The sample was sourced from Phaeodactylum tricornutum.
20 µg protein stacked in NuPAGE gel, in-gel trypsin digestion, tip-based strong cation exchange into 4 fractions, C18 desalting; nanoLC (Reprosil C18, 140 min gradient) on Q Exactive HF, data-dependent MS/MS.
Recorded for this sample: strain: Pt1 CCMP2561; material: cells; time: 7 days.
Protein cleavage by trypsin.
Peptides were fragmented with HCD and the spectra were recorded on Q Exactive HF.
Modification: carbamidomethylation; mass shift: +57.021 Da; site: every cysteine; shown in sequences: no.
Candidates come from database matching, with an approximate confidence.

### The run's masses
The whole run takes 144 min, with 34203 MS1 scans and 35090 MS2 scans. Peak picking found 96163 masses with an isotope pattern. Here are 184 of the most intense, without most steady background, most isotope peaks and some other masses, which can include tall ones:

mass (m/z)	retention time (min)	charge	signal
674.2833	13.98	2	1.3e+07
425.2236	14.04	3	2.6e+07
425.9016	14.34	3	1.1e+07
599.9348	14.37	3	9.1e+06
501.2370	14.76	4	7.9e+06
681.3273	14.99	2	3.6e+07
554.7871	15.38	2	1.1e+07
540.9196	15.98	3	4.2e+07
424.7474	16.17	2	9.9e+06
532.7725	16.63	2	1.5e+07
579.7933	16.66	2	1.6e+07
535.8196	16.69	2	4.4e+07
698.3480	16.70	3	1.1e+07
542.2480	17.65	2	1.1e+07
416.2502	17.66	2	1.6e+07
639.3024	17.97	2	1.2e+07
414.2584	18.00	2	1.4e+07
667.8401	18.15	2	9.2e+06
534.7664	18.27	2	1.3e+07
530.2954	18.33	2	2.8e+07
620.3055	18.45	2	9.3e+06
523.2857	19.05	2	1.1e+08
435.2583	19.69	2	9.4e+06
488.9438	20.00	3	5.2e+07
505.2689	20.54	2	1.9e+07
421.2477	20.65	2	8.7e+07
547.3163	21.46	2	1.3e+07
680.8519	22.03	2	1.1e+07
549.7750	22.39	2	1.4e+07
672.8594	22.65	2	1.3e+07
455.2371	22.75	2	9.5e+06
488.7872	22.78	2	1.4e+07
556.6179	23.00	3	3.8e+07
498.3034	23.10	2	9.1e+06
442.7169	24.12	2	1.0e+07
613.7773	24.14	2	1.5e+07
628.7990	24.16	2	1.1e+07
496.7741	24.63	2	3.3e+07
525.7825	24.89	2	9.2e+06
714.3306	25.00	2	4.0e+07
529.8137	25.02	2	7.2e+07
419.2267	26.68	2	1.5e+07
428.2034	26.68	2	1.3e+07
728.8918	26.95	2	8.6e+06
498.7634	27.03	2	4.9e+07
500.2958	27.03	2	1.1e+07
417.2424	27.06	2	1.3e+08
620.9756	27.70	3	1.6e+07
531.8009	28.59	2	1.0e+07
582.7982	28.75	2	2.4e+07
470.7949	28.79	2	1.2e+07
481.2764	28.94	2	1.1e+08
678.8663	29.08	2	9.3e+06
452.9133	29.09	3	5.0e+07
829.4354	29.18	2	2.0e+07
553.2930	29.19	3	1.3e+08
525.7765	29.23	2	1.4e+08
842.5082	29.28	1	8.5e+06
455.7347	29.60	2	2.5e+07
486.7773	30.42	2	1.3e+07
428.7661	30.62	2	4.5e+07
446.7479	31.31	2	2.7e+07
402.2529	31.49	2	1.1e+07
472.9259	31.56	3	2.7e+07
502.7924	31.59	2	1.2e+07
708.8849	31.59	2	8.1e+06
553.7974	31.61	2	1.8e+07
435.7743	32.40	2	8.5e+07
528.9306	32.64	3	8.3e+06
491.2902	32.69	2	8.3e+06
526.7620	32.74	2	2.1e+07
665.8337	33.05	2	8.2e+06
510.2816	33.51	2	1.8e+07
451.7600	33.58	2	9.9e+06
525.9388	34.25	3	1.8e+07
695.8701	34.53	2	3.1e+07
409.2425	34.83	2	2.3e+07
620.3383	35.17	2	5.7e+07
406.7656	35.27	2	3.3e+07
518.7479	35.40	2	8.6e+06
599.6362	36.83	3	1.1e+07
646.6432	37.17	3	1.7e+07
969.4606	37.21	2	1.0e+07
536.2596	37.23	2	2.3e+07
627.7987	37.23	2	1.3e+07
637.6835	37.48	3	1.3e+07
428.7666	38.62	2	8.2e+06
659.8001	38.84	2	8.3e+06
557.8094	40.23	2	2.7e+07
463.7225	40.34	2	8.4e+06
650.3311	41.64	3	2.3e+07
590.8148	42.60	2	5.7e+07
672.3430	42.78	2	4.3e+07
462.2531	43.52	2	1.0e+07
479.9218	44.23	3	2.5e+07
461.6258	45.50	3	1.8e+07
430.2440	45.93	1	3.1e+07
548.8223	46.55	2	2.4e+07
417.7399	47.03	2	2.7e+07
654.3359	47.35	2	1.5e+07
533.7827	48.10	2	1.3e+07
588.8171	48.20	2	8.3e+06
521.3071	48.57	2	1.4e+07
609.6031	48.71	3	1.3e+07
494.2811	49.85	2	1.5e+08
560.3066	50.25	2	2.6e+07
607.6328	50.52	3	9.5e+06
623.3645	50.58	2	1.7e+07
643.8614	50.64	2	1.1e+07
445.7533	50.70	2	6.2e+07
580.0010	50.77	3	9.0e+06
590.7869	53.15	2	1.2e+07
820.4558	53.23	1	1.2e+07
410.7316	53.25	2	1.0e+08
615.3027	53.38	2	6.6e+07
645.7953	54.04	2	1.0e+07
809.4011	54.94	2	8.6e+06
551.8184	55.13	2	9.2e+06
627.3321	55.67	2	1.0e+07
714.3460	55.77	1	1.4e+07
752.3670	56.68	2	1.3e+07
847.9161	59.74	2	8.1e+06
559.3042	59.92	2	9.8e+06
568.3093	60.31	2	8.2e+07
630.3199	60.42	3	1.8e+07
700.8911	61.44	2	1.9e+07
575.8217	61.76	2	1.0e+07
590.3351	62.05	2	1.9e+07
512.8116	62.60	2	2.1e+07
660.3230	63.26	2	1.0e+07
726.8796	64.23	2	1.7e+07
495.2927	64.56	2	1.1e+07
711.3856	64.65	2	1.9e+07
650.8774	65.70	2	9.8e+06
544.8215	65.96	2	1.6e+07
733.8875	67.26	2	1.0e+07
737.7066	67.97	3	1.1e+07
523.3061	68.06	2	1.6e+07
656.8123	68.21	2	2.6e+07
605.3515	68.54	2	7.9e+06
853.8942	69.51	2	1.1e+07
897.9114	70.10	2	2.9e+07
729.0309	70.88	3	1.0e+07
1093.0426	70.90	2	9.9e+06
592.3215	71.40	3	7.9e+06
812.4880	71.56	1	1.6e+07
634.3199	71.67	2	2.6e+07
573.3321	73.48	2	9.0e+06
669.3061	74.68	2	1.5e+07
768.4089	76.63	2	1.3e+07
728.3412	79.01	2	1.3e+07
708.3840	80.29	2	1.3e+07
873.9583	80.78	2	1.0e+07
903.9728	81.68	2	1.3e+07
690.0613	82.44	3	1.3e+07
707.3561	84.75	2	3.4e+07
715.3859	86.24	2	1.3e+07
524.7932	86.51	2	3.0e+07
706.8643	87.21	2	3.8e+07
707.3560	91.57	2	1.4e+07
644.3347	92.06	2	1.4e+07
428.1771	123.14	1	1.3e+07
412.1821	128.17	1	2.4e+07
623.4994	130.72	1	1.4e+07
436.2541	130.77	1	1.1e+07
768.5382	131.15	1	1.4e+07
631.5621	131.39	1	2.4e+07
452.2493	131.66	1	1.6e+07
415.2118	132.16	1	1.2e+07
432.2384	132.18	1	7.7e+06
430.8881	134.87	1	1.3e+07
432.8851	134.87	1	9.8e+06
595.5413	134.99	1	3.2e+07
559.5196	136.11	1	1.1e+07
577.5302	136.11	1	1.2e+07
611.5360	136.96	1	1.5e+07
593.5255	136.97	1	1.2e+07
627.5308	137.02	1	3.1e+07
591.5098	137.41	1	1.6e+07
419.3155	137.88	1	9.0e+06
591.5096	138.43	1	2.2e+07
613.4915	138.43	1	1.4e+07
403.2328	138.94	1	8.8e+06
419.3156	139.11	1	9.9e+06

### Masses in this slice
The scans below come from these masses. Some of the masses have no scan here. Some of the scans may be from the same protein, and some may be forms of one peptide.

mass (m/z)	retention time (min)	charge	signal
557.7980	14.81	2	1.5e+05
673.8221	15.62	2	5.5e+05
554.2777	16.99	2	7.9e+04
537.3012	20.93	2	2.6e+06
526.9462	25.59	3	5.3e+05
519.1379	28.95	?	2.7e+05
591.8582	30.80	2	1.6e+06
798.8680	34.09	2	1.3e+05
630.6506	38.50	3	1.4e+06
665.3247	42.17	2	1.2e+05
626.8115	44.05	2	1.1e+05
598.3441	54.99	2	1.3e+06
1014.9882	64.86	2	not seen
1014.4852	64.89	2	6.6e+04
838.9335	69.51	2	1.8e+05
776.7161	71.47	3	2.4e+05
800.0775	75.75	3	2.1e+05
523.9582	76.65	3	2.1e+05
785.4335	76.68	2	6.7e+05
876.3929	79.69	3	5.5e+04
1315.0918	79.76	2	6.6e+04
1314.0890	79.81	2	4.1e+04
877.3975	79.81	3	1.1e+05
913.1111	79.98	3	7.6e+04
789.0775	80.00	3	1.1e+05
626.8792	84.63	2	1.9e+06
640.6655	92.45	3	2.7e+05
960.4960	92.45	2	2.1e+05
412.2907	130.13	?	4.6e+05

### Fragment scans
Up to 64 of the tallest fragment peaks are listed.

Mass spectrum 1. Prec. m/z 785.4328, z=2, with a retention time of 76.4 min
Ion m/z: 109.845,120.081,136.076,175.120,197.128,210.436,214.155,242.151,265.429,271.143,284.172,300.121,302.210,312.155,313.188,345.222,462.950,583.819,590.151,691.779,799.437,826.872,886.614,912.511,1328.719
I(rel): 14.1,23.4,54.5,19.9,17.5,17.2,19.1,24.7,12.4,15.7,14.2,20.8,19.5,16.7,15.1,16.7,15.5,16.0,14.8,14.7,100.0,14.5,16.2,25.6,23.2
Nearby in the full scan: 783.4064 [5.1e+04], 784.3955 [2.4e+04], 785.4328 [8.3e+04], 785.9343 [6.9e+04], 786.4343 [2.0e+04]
Candidate: QLSTDILPSLAANAR
Posterior probability: 90%
Fragment assignments:
y(1)	175.120
a(2)	214.155
b(2)	242.151
b(3)-NH3	312.155
y(8)	799.437
y(9)	912.511
y(13)	1328.719

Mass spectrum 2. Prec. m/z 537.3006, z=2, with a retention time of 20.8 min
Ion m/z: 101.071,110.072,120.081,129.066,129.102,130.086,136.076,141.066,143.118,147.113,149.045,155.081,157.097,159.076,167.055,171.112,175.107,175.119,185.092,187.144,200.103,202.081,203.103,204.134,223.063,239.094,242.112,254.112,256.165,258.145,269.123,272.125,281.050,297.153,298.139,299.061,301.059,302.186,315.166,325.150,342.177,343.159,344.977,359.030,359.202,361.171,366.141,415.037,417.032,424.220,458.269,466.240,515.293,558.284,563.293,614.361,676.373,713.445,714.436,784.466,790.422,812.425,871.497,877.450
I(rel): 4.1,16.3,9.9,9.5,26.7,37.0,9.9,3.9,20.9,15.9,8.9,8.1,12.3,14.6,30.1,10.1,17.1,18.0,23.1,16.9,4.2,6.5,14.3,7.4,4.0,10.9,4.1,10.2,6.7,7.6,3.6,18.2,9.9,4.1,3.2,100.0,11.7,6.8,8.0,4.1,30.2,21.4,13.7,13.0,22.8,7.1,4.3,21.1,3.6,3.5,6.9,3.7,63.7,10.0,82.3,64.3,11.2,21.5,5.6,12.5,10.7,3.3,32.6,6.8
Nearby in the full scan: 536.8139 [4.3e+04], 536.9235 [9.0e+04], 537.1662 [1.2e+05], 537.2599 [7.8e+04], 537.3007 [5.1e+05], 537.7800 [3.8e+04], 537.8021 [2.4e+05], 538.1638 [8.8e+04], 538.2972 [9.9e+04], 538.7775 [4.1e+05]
Candidate: TTSAVVGVPSR
Posterior probability: 99%
Fragment assignments:
a(2)	175.107
y(1)	175.119
b(2)-H2O	185.092
b(2)	203.103
internal VVG	256.165
internal SAV	258.145
b(3)-H2O	272.125
y(3)-NH3	342.177
b(4)-H2O	343.159
y(3)	359.202
b(4)	361.171
y(4)	458.269
y(5)	515.293
y(6)	614.361
y(8)	784.466
y(9)	871.497

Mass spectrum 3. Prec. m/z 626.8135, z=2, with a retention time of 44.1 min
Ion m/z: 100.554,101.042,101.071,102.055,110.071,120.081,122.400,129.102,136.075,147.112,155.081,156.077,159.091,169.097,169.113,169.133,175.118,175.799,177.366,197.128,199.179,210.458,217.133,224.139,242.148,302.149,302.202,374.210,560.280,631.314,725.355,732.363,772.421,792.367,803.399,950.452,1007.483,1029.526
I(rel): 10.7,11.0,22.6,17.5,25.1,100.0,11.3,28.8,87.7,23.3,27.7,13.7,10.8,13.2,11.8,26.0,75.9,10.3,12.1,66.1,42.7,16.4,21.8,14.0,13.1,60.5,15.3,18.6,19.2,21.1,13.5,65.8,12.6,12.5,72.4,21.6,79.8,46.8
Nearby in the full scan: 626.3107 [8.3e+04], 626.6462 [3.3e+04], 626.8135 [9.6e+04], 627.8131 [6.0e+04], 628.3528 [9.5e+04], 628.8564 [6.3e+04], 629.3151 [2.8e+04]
Candidate: FPGFATAGEQAR picked at isotope +1
Posterior probability: 99%
Fragment assignments:
Q immonium	101.071
E immonium	102.055
F immonium	120.081
internal PG	155.081
y(1)	175.118
a(2)	217.133
b(3)	302.149
y(3)	374.210
y(5)	560.280
y(6)	631.314
y(7)	732.363
y(8)	803.399
y(9)	950.452
y(10)	1007.483

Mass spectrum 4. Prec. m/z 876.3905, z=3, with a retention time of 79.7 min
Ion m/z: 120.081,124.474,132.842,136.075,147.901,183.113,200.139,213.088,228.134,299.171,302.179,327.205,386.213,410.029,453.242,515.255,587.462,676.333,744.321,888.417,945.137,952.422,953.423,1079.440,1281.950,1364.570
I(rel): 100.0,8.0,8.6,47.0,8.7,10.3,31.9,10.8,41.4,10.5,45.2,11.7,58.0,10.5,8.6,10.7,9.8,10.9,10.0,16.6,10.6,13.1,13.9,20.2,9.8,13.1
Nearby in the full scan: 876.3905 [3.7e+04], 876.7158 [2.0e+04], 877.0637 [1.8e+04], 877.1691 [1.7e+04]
Candidate: INAVTGTTYYFM(ox)VAGYDNDEPGGR
Posterior probability: 90%
Fragment assignments:
F immonium	120.081
Y immonium	136.075
a(2)	200.139
b(2)	228.134
b(3)	299.171
y(4)	386.213
y(5)	515.255
y(7)	744.321
y(10)	1079.440

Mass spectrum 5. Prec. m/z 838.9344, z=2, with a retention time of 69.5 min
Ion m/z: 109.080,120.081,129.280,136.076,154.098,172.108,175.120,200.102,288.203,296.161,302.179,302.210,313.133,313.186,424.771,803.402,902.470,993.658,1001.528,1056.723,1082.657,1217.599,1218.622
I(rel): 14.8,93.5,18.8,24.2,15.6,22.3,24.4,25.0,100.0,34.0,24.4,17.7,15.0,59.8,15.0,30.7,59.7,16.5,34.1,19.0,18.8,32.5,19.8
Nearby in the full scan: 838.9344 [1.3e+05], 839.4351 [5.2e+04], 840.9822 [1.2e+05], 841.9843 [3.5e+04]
Candidate: QALFTDVVSANQDIR
Posterior probability: 99%
Fragment assignments:
F immonium	120.081
a(2)	172.108
y(1)	175.120
b(2)	200.102
y(2)	288.203
b(3)-NH3	296.161
b(3)	313.186
y(7)	803.402
y(8)	902.470
y(9)	1001.528
y(11)	1217.599

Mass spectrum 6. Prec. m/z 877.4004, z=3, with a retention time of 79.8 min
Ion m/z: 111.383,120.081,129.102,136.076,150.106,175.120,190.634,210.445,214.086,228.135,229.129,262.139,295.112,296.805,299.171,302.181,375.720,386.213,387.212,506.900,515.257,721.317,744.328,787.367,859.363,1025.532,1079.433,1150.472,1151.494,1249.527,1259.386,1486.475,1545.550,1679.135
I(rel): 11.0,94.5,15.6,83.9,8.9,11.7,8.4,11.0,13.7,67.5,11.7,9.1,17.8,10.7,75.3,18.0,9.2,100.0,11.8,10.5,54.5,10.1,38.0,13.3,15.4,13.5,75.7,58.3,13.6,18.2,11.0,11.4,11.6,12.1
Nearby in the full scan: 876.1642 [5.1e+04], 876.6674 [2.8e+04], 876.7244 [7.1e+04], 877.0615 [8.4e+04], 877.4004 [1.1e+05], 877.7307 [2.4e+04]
Candidate: INAVTGTTYYFM(ox)VAGYDNDEPGGR picked at isotope +3
Posterior probability: 90%
Fragment assignments:
F immonium	120.081
Y immonium	136.076
y(1)	175.120
b(2)	228.135
internal FM(ox)	295.112
b(3)	299.171
y(4)	386.213
y(5)	515.257
y(7)	744.328
y(8)	859.363
y(10)	1079.433
y(11)	1150.472
y(12)	1249.527

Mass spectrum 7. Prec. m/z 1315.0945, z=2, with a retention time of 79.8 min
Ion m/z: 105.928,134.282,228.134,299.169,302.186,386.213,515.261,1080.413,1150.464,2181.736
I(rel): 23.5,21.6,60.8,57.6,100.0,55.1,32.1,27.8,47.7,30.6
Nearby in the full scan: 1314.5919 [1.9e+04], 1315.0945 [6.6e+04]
Candidate: INAVTGTTYYFM(ox)VAGYDNDEPGGR picked at isotope +2
Posterior probability: 60%
Fragment assignments:
b(2)	228.134
b(3)	299.169
y(4)	386.213
y(5)	515.261
y(11)	1150.464

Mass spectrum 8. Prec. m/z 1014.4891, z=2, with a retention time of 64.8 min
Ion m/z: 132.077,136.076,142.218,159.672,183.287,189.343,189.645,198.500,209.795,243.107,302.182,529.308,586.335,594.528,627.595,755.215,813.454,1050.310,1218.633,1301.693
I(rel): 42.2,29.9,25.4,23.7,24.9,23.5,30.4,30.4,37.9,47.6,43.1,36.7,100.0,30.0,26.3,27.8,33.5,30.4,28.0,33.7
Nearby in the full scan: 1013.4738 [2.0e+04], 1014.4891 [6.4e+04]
Candidate: NQYQQM(ox)YLENIGPGSLR picked at isotope +1
Posterior probability: 90%
Fragment assignments:
Y immonium	136.076
b(2)	243.107
y(5)	529.308
y(6)	586.335
y(8)	813.454
y(11)	1218.633

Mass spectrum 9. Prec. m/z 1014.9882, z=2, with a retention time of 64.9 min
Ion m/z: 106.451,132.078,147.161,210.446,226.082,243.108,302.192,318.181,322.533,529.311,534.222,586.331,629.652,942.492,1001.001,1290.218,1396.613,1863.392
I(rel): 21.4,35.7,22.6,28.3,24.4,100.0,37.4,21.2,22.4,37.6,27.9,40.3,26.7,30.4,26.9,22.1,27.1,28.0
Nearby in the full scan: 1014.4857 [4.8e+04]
Candidate: NQYQQM(ox)YLENIGPGSLR picked at isotope +2
Posterior probability: 90%
Fragment assignments:
b(2)-NH3	226.082
b(2)	243.108
y(5)	529.311
b(4)	534.222
y(6)	586.331
y(9)	942.492

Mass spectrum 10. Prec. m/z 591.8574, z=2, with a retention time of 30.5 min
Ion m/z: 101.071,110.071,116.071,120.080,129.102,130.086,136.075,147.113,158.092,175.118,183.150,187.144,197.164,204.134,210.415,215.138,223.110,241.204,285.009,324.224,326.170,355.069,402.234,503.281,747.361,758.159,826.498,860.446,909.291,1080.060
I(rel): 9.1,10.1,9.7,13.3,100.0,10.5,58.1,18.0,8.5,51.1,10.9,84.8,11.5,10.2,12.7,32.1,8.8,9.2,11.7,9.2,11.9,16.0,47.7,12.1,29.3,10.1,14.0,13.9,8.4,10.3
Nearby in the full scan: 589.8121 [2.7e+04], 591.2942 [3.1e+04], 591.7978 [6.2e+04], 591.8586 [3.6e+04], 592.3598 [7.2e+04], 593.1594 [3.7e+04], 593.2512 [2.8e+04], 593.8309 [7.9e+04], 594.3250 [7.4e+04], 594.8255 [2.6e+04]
Candidate: KIDPLLTPTGK
Posterior probability: 99%
Fragment assignments:
y(1)-H2O	129.102
y(1)-NH3	130.086
y(1)	147.113
y(2)	204.134
y(4)	402.234
y(5)	503.281
y(8)	826.498

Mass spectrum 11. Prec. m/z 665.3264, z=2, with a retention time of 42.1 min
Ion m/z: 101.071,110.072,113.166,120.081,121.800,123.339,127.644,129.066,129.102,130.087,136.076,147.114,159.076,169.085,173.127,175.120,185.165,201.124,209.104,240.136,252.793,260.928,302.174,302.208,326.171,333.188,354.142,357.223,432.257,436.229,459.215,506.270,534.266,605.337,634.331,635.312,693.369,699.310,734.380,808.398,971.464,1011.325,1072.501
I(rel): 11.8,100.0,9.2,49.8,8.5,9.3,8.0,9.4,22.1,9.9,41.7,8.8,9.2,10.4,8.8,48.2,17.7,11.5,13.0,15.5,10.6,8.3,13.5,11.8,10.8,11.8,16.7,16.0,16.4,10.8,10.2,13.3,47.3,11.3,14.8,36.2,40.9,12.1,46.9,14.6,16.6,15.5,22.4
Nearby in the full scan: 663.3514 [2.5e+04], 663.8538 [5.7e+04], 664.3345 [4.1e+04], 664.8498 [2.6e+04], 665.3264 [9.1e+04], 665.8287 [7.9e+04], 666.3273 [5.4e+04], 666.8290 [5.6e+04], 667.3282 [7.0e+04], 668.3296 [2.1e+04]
Candidate: GTVTYDNFVASR
Posterior probability: 99%
Fragment assignments:
F immonium	120.081
Y immonium	136.076
b(2)	159.076
y(1)	175.120
b(3)-H2O	240.136
internal TVT	302.174
y(3)	333.188
y(4)	432.257
y(6)	693.369
y(7)	808.398
y(8)	971.464
y(9)	1072.501

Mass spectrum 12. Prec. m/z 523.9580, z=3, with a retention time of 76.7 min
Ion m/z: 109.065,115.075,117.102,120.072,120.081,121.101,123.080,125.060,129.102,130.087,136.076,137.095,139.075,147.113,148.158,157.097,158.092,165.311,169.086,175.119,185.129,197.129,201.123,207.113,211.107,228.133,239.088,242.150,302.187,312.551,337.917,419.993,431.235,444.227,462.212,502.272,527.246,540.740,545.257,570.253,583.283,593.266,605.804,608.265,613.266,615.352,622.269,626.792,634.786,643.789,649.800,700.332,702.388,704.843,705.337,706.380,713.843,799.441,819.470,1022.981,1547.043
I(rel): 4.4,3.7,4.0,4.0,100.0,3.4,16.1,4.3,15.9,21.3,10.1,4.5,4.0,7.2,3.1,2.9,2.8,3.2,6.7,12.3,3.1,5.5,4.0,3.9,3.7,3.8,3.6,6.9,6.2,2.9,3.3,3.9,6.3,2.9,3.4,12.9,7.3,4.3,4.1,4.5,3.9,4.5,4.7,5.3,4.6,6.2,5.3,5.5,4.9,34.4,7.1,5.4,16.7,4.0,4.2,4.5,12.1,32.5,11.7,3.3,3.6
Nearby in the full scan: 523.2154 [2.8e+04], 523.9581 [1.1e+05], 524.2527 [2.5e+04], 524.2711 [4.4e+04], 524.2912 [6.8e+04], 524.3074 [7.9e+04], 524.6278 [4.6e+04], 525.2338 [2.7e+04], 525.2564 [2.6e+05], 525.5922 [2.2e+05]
The same neutral mass as scan 1, in a different charge state and at about the same time. Recurring here: that scan's b(2), y(1) and y(8).
Candidate: QLSTDILPSLAANAR
Posterior probability: 99%
Fragment assignments:
y(1)-NH3	158.092
y(1)	175.119
b(2)	242.150
y(4)	431.235
y(5)	502.272
b(5)-H2O	527.246
b(5)	545.257
y(6)	615.352
y(7)	702.388
y(8)	799.441

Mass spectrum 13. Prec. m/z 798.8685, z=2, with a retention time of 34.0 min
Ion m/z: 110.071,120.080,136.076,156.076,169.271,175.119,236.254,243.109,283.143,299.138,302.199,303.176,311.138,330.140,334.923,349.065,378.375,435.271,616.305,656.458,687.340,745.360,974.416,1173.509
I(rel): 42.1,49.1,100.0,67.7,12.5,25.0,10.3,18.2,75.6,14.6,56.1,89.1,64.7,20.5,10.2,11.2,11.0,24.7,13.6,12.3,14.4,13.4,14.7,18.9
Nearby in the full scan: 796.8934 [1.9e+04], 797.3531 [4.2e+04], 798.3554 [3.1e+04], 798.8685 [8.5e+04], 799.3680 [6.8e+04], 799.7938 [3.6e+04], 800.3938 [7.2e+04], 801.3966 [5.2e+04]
Candidate: FYLAQNDETPDQR
Posterior probability: 99%
Fragment assignments:
F immonium	120.080
Y immonium	136.076
y(1)	175.119
internal QN	243.109
a(2)	283.143
y(2)	303.176
b(2)	311.138
y(5)	616.305
y(8)	974.416
y(10)	1173.509

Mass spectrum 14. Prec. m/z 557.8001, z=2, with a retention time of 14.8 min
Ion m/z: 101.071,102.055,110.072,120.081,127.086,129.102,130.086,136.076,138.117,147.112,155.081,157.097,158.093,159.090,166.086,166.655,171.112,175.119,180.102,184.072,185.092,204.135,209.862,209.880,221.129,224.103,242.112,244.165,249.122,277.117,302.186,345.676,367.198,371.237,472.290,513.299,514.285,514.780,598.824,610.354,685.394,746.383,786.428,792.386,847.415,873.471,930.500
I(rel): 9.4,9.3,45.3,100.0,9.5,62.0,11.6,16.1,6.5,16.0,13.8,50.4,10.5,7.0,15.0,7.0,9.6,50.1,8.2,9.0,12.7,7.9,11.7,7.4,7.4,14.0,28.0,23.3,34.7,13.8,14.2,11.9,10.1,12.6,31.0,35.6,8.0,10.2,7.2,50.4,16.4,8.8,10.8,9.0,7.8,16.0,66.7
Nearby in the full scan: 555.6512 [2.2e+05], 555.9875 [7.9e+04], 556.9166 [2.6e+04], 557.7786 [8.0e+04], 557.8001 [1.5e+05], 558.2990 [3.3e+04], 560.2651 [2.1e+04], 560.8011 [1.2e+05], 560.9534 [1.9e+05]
Candidate: SPGSTNVTPVR
Posterior probability: 90%
Fragment assignments:
a(2)	157.097
y(1)-NH3	158.093
y(1)	175.119
b(2)	185.092
b(3)-H2O	224.103
b(3)	242.112
y(3)	371.237
y(4)	472.290
y(10)^2	514.285
y(6)	685.394
y(8)	873.471
y(9)	930.500

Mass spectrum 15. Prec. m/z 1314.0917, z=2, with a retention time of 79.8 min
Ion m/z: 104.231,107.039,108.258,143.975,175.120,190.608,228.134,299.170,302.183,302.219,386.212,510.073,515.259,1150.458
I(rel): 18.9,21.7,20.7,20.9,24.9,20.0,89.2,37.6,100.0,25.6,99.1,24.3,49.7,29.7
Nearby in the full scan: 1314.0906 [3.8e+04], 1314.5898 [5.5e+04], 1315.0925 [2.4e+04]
The same neutral mass as scan 4, in a different charge state and at about the same time. Recurring here: that scan's b(2), b(3), y(4) and y(5).
Candidate: INAVTGTTYYFM(ox)VAGYDNDEPGGR
Posterior probability: 90%
Fragment assignments:
y(1)	175.120
b(2)	228.134
b(3)	299.170
y(4)	386.212
y(5)	515.259
y(11)	1150.458

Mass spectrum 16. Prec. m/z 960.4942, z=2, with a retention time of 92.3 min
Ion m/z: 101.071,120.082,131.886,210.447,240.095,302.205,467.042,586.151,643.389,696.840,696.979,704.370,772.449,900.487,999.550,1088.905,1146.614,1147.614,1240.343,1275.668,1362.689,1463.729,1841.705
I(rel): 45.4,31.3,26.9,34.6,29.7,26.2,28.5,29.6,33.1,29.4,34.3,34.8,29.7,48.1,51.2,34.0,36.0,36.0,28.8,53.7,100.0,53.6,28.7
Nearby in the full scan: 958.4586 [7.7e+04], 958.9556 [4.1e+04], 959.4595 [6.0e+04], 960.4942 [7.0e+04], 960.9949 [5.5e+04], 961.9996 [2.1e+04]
Candidate: ISQQTSEFVQEAANVLR
Posterior probability: 90%
Fragment assignments:
Q immonium	101.071
F immonium	120.082
y(6)	643.389
y(8)	900.487
y(9)	999.550
y(10)	1146.614
y(10)+i	1147.614
y(11)	1275.668
y(12)	1362.689
y(13)	1463.729

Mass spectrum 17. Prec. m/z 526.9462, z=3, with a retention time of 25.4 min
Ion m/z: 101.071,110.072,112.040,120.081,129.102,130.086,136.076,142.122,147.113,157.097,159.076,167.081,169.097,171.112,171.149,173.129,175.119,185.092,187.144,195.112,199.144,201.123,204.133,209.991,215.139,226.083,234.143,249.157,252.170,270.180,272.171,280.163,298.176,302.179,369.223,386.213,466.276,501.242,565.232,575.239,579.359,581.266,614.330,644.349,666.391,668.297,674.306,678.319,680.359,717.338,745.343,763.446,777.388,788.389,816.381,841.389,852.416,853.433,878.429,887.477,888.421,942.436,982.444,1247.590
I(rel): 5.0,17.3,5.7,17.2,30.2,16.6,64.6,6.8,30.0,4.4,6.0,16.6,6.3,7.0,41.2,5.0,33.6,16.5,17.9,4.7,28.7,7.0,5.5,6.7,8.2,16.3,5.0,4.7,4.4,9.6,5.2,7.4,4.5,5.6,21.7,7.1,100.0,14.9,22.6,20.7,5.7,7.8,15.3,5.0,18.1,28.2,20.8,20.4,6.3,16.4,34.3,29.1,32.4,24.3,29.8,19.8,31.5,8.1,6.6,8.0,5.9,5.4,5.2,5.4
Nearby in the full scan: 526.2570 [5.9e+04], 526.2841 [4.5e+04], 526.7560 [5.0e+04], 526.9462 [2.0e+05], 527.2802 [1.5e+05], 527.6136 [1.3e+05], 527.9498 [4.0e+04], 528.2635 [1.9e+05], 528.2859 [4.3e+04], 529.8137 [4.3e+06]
Candidate: SRDSEVAAPSLPPPR
Posterior probability: 99%
Fragment assignments:
y(1)	175.119
y(2)	272.171
internal PSL-H2O	280.163
internal PSL	298.176
y(3)	369.223
y(4)	466.276
b(5)	575.239
y(5)	579.359
y(6)	666.391
b(6)	674.306
b(7)	745.343
y(7)	763.446
a(8)	788.389
b(8)	816.381

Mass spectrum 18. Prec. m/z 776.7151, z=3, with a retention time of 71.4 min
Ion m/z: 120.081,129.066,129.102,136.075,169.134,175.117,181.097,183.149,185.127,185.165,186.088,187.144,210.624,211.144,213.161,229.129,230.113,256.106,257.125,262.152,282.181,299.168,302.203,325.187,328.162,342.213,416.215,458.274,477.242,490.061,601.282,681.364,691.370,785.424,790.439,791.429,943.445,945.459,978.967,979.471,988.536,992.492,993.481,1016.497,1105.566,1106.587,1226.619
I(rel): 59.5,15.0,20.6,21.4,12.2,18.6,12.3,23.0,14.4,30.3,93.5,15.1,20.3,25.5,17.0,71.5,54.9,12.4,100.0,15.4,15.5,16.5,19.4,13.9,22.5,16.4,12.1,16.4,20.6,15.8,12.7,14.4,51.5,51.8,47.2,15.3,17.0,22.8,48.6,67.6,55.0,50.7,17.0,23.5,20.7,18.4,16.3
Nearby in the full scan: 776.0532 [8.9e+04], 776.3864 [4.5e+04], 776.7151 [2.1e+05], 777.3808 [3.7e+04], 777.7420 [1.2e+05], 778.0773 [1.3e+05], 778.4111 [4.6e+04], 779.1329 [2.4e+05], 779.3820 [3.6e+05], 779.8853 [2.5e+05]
Candidate: none found

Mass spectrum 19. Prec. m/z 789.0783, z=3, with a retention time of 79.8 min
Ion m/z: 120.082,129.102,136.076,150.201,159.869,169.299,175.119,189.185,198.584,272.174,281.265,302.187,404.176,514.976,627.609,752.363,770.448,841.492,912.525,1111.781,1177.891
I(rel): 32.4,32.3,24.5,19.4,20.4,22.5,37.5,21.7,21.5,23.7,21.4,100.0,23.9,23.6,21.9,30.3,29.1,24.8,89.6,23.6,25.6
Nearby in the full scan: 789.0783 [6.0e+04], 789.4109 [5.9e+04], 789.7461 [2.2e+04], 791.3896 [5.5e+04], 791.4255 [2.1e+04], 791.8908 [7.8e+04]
Candidate: LDIDHASPSLAM(ox)SVAAGNTLLPR
Posterior probability: 90%
Fragment assignments:
y(1)	175.119
y(2)	272.174
b(7)	752.363
y(7)	770.448
y(8)	841.492
y(9)	912.525

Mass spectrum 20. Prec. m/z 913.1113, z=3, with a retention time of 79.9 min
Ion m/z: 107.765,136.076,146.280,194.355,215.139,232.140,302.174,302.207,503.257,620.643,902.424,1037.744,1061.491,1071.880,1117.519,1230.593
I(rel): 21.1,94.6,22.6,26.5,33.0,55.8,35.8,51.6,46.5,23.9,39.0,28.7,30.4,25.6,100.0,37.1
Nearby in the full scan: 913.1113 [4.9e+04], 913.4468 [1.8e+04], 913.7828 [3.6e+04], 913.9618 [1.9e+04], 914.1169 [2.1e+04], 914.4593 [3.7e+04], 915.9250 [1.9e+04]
Candidate: LPEPFRPESYQYLGSAAAQEVGDGR
Posterior probability: 60%
Fragment assignments:
Y immonium	136.076
y(2)	232.140
y(5)	503.257
y(9)	902.424
y(12)	1117.519
y(13)	1230.593

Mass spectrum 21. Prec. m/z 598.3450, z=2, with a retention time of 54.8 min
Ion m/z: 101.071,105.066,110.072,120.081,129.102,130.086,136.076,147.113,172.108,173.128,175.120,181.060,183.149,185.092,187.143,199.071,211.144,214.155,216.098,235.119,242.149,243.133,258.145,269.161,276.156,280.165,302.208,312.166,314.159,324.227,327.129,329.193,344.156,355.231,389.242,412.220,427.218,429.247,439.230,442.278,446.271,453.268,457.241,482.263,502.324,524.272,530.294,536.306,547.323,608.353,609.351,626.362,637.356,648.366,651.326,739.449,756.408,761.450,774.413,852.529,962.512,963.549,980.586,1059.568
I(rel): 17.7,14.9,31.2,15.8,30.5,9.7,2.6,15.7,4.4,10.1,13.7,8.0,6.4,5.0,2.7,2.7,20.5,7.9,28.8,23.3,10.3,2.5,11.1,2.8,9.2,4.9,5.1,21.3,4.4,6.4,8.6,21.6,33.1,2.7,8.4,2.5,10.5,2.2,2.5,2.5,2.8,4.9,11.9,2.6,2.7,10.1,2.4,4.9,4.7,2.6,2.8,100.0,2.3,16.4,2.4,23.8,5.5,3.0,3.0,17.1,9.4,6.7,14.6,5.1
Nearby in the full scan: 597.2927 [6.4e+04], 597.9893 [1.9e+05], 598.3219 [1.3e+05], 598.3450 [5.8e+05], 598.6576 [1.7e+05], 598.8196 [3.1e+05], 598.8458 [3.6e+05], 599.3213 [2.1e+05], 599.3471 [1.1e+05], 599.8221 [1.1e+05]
Candidate: SQQLLPSIPGR
Posterior probability: 99%
Fragment assignments:
Q immonium	101.071
y(1)	175.120
internal LP-CO	183.149
internal PS	185.092
b(2)-NH3	199.071
internal LP	211.144
internal QL-CO	214.155
b(2)	216.098
internal QL	242.149
y(3)-NH3	312.166
internal LLP	324.227
b(3)-NH3	327.129
y(3)	329.193
b(3)	344.156
a(4)	429.247
b(4)-H2O	439.230
y(4)	442.278
b(4)	457.241
y(6)-H2O	608.353
y(6)	626.362
y(7)	739.449
y(8)	852.529
y(9)	980.586

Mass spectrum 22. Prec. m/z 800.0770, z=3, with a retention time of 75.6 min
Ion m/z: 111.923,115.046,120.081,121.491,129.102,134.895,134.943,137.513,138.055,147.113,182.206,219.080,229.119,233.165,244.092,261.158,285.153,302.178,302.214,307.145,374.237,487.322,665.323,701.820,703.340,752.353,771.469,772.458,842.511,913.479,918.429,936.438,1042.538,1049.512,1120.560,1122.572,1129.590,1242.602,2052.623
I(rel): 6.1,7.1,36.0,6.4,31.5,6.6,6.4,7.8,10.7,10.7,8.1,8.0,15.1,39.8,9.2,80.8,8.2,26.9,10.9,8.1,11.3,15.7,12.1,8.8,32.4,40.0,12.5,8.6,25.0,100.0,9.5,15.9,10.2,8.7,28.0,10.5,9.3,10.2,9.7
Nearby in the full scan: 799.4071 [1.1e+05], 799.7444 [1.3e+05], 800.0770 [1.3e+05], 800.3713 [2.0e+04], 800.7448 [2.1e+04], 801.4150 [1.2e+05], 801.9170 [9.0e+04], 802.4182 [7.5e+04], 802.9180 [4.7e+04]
Candidate: LDIDHASPSLAM(ox)SEAAGNLLLNK picked at isotope +2
Posterior probability: 99%
Fragment assignments:
y(1)-H2O	129.102
y(1)	147.113
b(2)	229.119
y(2)	261.158
internal GNL	285.153
y(3)	374.237
y(4)	487.322
b(6)	665.323
b(7)	752.353
y(7)	771.469
y(8)	842.511
b(9)-H2O	918.429
b(9)	936.438
b(10)	1049.512
b(11)	1120.560

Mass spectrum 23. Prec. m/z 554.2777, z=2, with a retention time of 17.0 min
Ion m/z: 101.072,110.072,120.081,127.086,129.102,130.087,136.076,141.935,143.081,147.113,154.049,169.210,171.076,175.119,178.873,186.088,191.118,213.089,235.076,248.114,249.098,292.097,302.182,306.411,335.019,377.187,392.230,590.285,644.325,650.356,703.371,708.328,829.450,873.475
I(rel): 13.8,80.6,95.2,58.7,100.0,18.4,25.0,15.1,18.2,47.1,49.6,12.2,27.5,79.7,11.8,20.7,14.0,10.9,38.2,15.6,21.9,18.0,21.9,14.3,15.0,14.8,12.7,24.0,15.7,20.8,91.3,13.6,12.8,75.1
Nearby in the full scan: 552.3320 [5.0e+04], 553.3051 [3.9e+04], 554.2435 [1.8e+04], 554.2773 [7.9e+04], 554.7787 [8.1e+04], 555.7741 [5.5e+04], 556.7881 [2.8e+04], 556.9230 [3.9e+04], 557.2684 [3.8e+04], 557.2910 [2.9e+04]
Candidate: SM(ox)GIITEQGR
Posterior probability: 80%
Fragment assignments:
Q immonium	101.072
b(2)-CH4SO	171.076
y(1)	175.119
b(2)	235.076
b(3)	292.097
y(5)	590.285
y(6)	703.371
y(8)	873.475

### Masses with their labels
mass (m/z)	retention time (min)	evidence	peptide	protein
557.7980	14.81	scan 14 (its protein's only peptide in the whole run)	SPGSTNVTPVR	WW domain-containing protein (B7G9D5) (rests on one peptide)
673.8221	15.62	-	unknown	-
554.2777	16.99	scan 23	SM(ox)GIITEQGR (uncertain)	Flavin reductase like domain-containing protein (A0A8J9TA12), if the peptide is right
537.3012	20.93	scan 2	TTSAVVGVPSR	Secreted protein (B5Y3J5)
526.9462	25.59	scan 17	SRDSEVAAPSLPPPR	Secreted protein (B5Y3J5)
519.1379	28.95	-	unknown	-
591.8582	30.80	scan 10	KIDPLLTPTGK	Uncharacterized protein (B7S470)
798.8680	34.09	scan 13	FYLAQNDETPDQR	Uncharacterized protein (B7S470)
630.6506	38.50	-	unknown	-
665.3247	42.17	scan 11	GTVTYDNFVASR	Flavin reductase like domain-containing protein (A0A8J9TA12)
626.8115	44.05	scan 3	FPGFATAGEQAR picked at isotope +1	Uncharacterized protein (B7S470)
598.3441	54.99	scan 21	SQQLLPSIPGR	Secreted protein (B5Y3J5)
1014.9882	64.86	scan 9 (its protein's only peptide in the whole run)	NQYQQM(ox)YLENIGPGSLR picked at isotope +2	Plastid lipid-associated protein/fibrillin conserved domain-containing protein (A0A8J9X9K9) (rests on one peptide)
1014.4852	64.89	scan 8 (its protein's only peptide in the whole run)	NQYQQM(ox)YLENIGPGSLR picked at isotope +1	Plastid lipid-associated protein/fibrillin conserved domain-containing protein (A0A8J9X9K9) (rests on one peptide)
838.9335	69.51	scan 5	QALFTDVVSANQDIR	Uncharacterized protein (B7S470)
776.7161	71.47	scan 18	unknown	-
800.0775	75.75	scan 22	LDIDHASPSLAM(ox)SEAAGNLLLNK picked at isotope +2	Secreted protein (B5Y3J5)
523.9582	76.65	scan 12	QLSTDILPSLAANAR	Uncharacterized protein (B7S470)
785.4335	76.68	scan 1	QLSTDILPSLAANAR	Uncharacterized protein (B7S470)
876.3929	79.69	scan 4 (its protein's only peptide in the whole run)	INAVTGTTYYFM(ox)VAGYDNDEPGGR	Uncharacterized protein (B7G1L3) (rests on one peptide)
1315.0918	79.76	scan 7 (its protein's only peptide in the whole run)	INAVTGTTYYFM(ox)VAGYDNDEPGGR picked at isotope +2 (uncertain)	Uncharacterized protein (B7G1L3), if the peptide is right (rests on one peptide)
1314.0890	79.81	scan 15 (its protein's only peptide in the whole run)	INAVTGTTYYFM(ox)VAGYDNDEPGGR	Uncharacterized protein (B7G1L3) (rests on one peptide)
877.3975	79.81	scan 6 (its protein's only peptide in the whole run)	INAVTGTTYYFM(ox)VAGYDNDEPGGR picked at isotope +3	Uncharacterized protein (B7G1L3) (rests on one peptide)
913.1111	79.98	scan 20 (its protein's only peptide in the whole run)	LPEPFRPESYQYLGSAAAQEVGDGR (uncertain)	Plastid lipid-associated protein/fibrillin conserved domain-containing protein (A0A8J9X9K9), if the peptide is right (rests on one peptide)
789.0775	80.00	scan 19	LDIDHASPSLAM(ox)SVAAGNTLLPR	Secreted protein (B5Y3J5)
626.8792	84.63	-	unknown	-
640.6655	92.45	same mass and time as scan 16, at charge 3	ISQQTSEFVQEAANVLR	Uncharacterized protein (B7S470)
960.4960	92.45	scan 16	ISQQTSEFVQEAANVLR	Uncharacterized protein (B7S470)
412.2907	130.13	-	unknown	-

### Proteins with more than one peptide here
- Scans 1, 3, 5, 10, 12, 13 and 16: 6 peptides of Uncharacterized protein (PHATRDRAFT_bd1699, B7S470). These scans cover residues 93-107, 118-128, 140-154, 204-220, 306-318 and 352-363 of its 447 residues.
- Scans 2, 17, 19, 21 and 22: 5 peptides of Secreted protein (PHATR_46711, B5Y3J5). These scans cover residues 112-134, 184-194, 357-379, 447-457 and 476-490 of its 640 residues.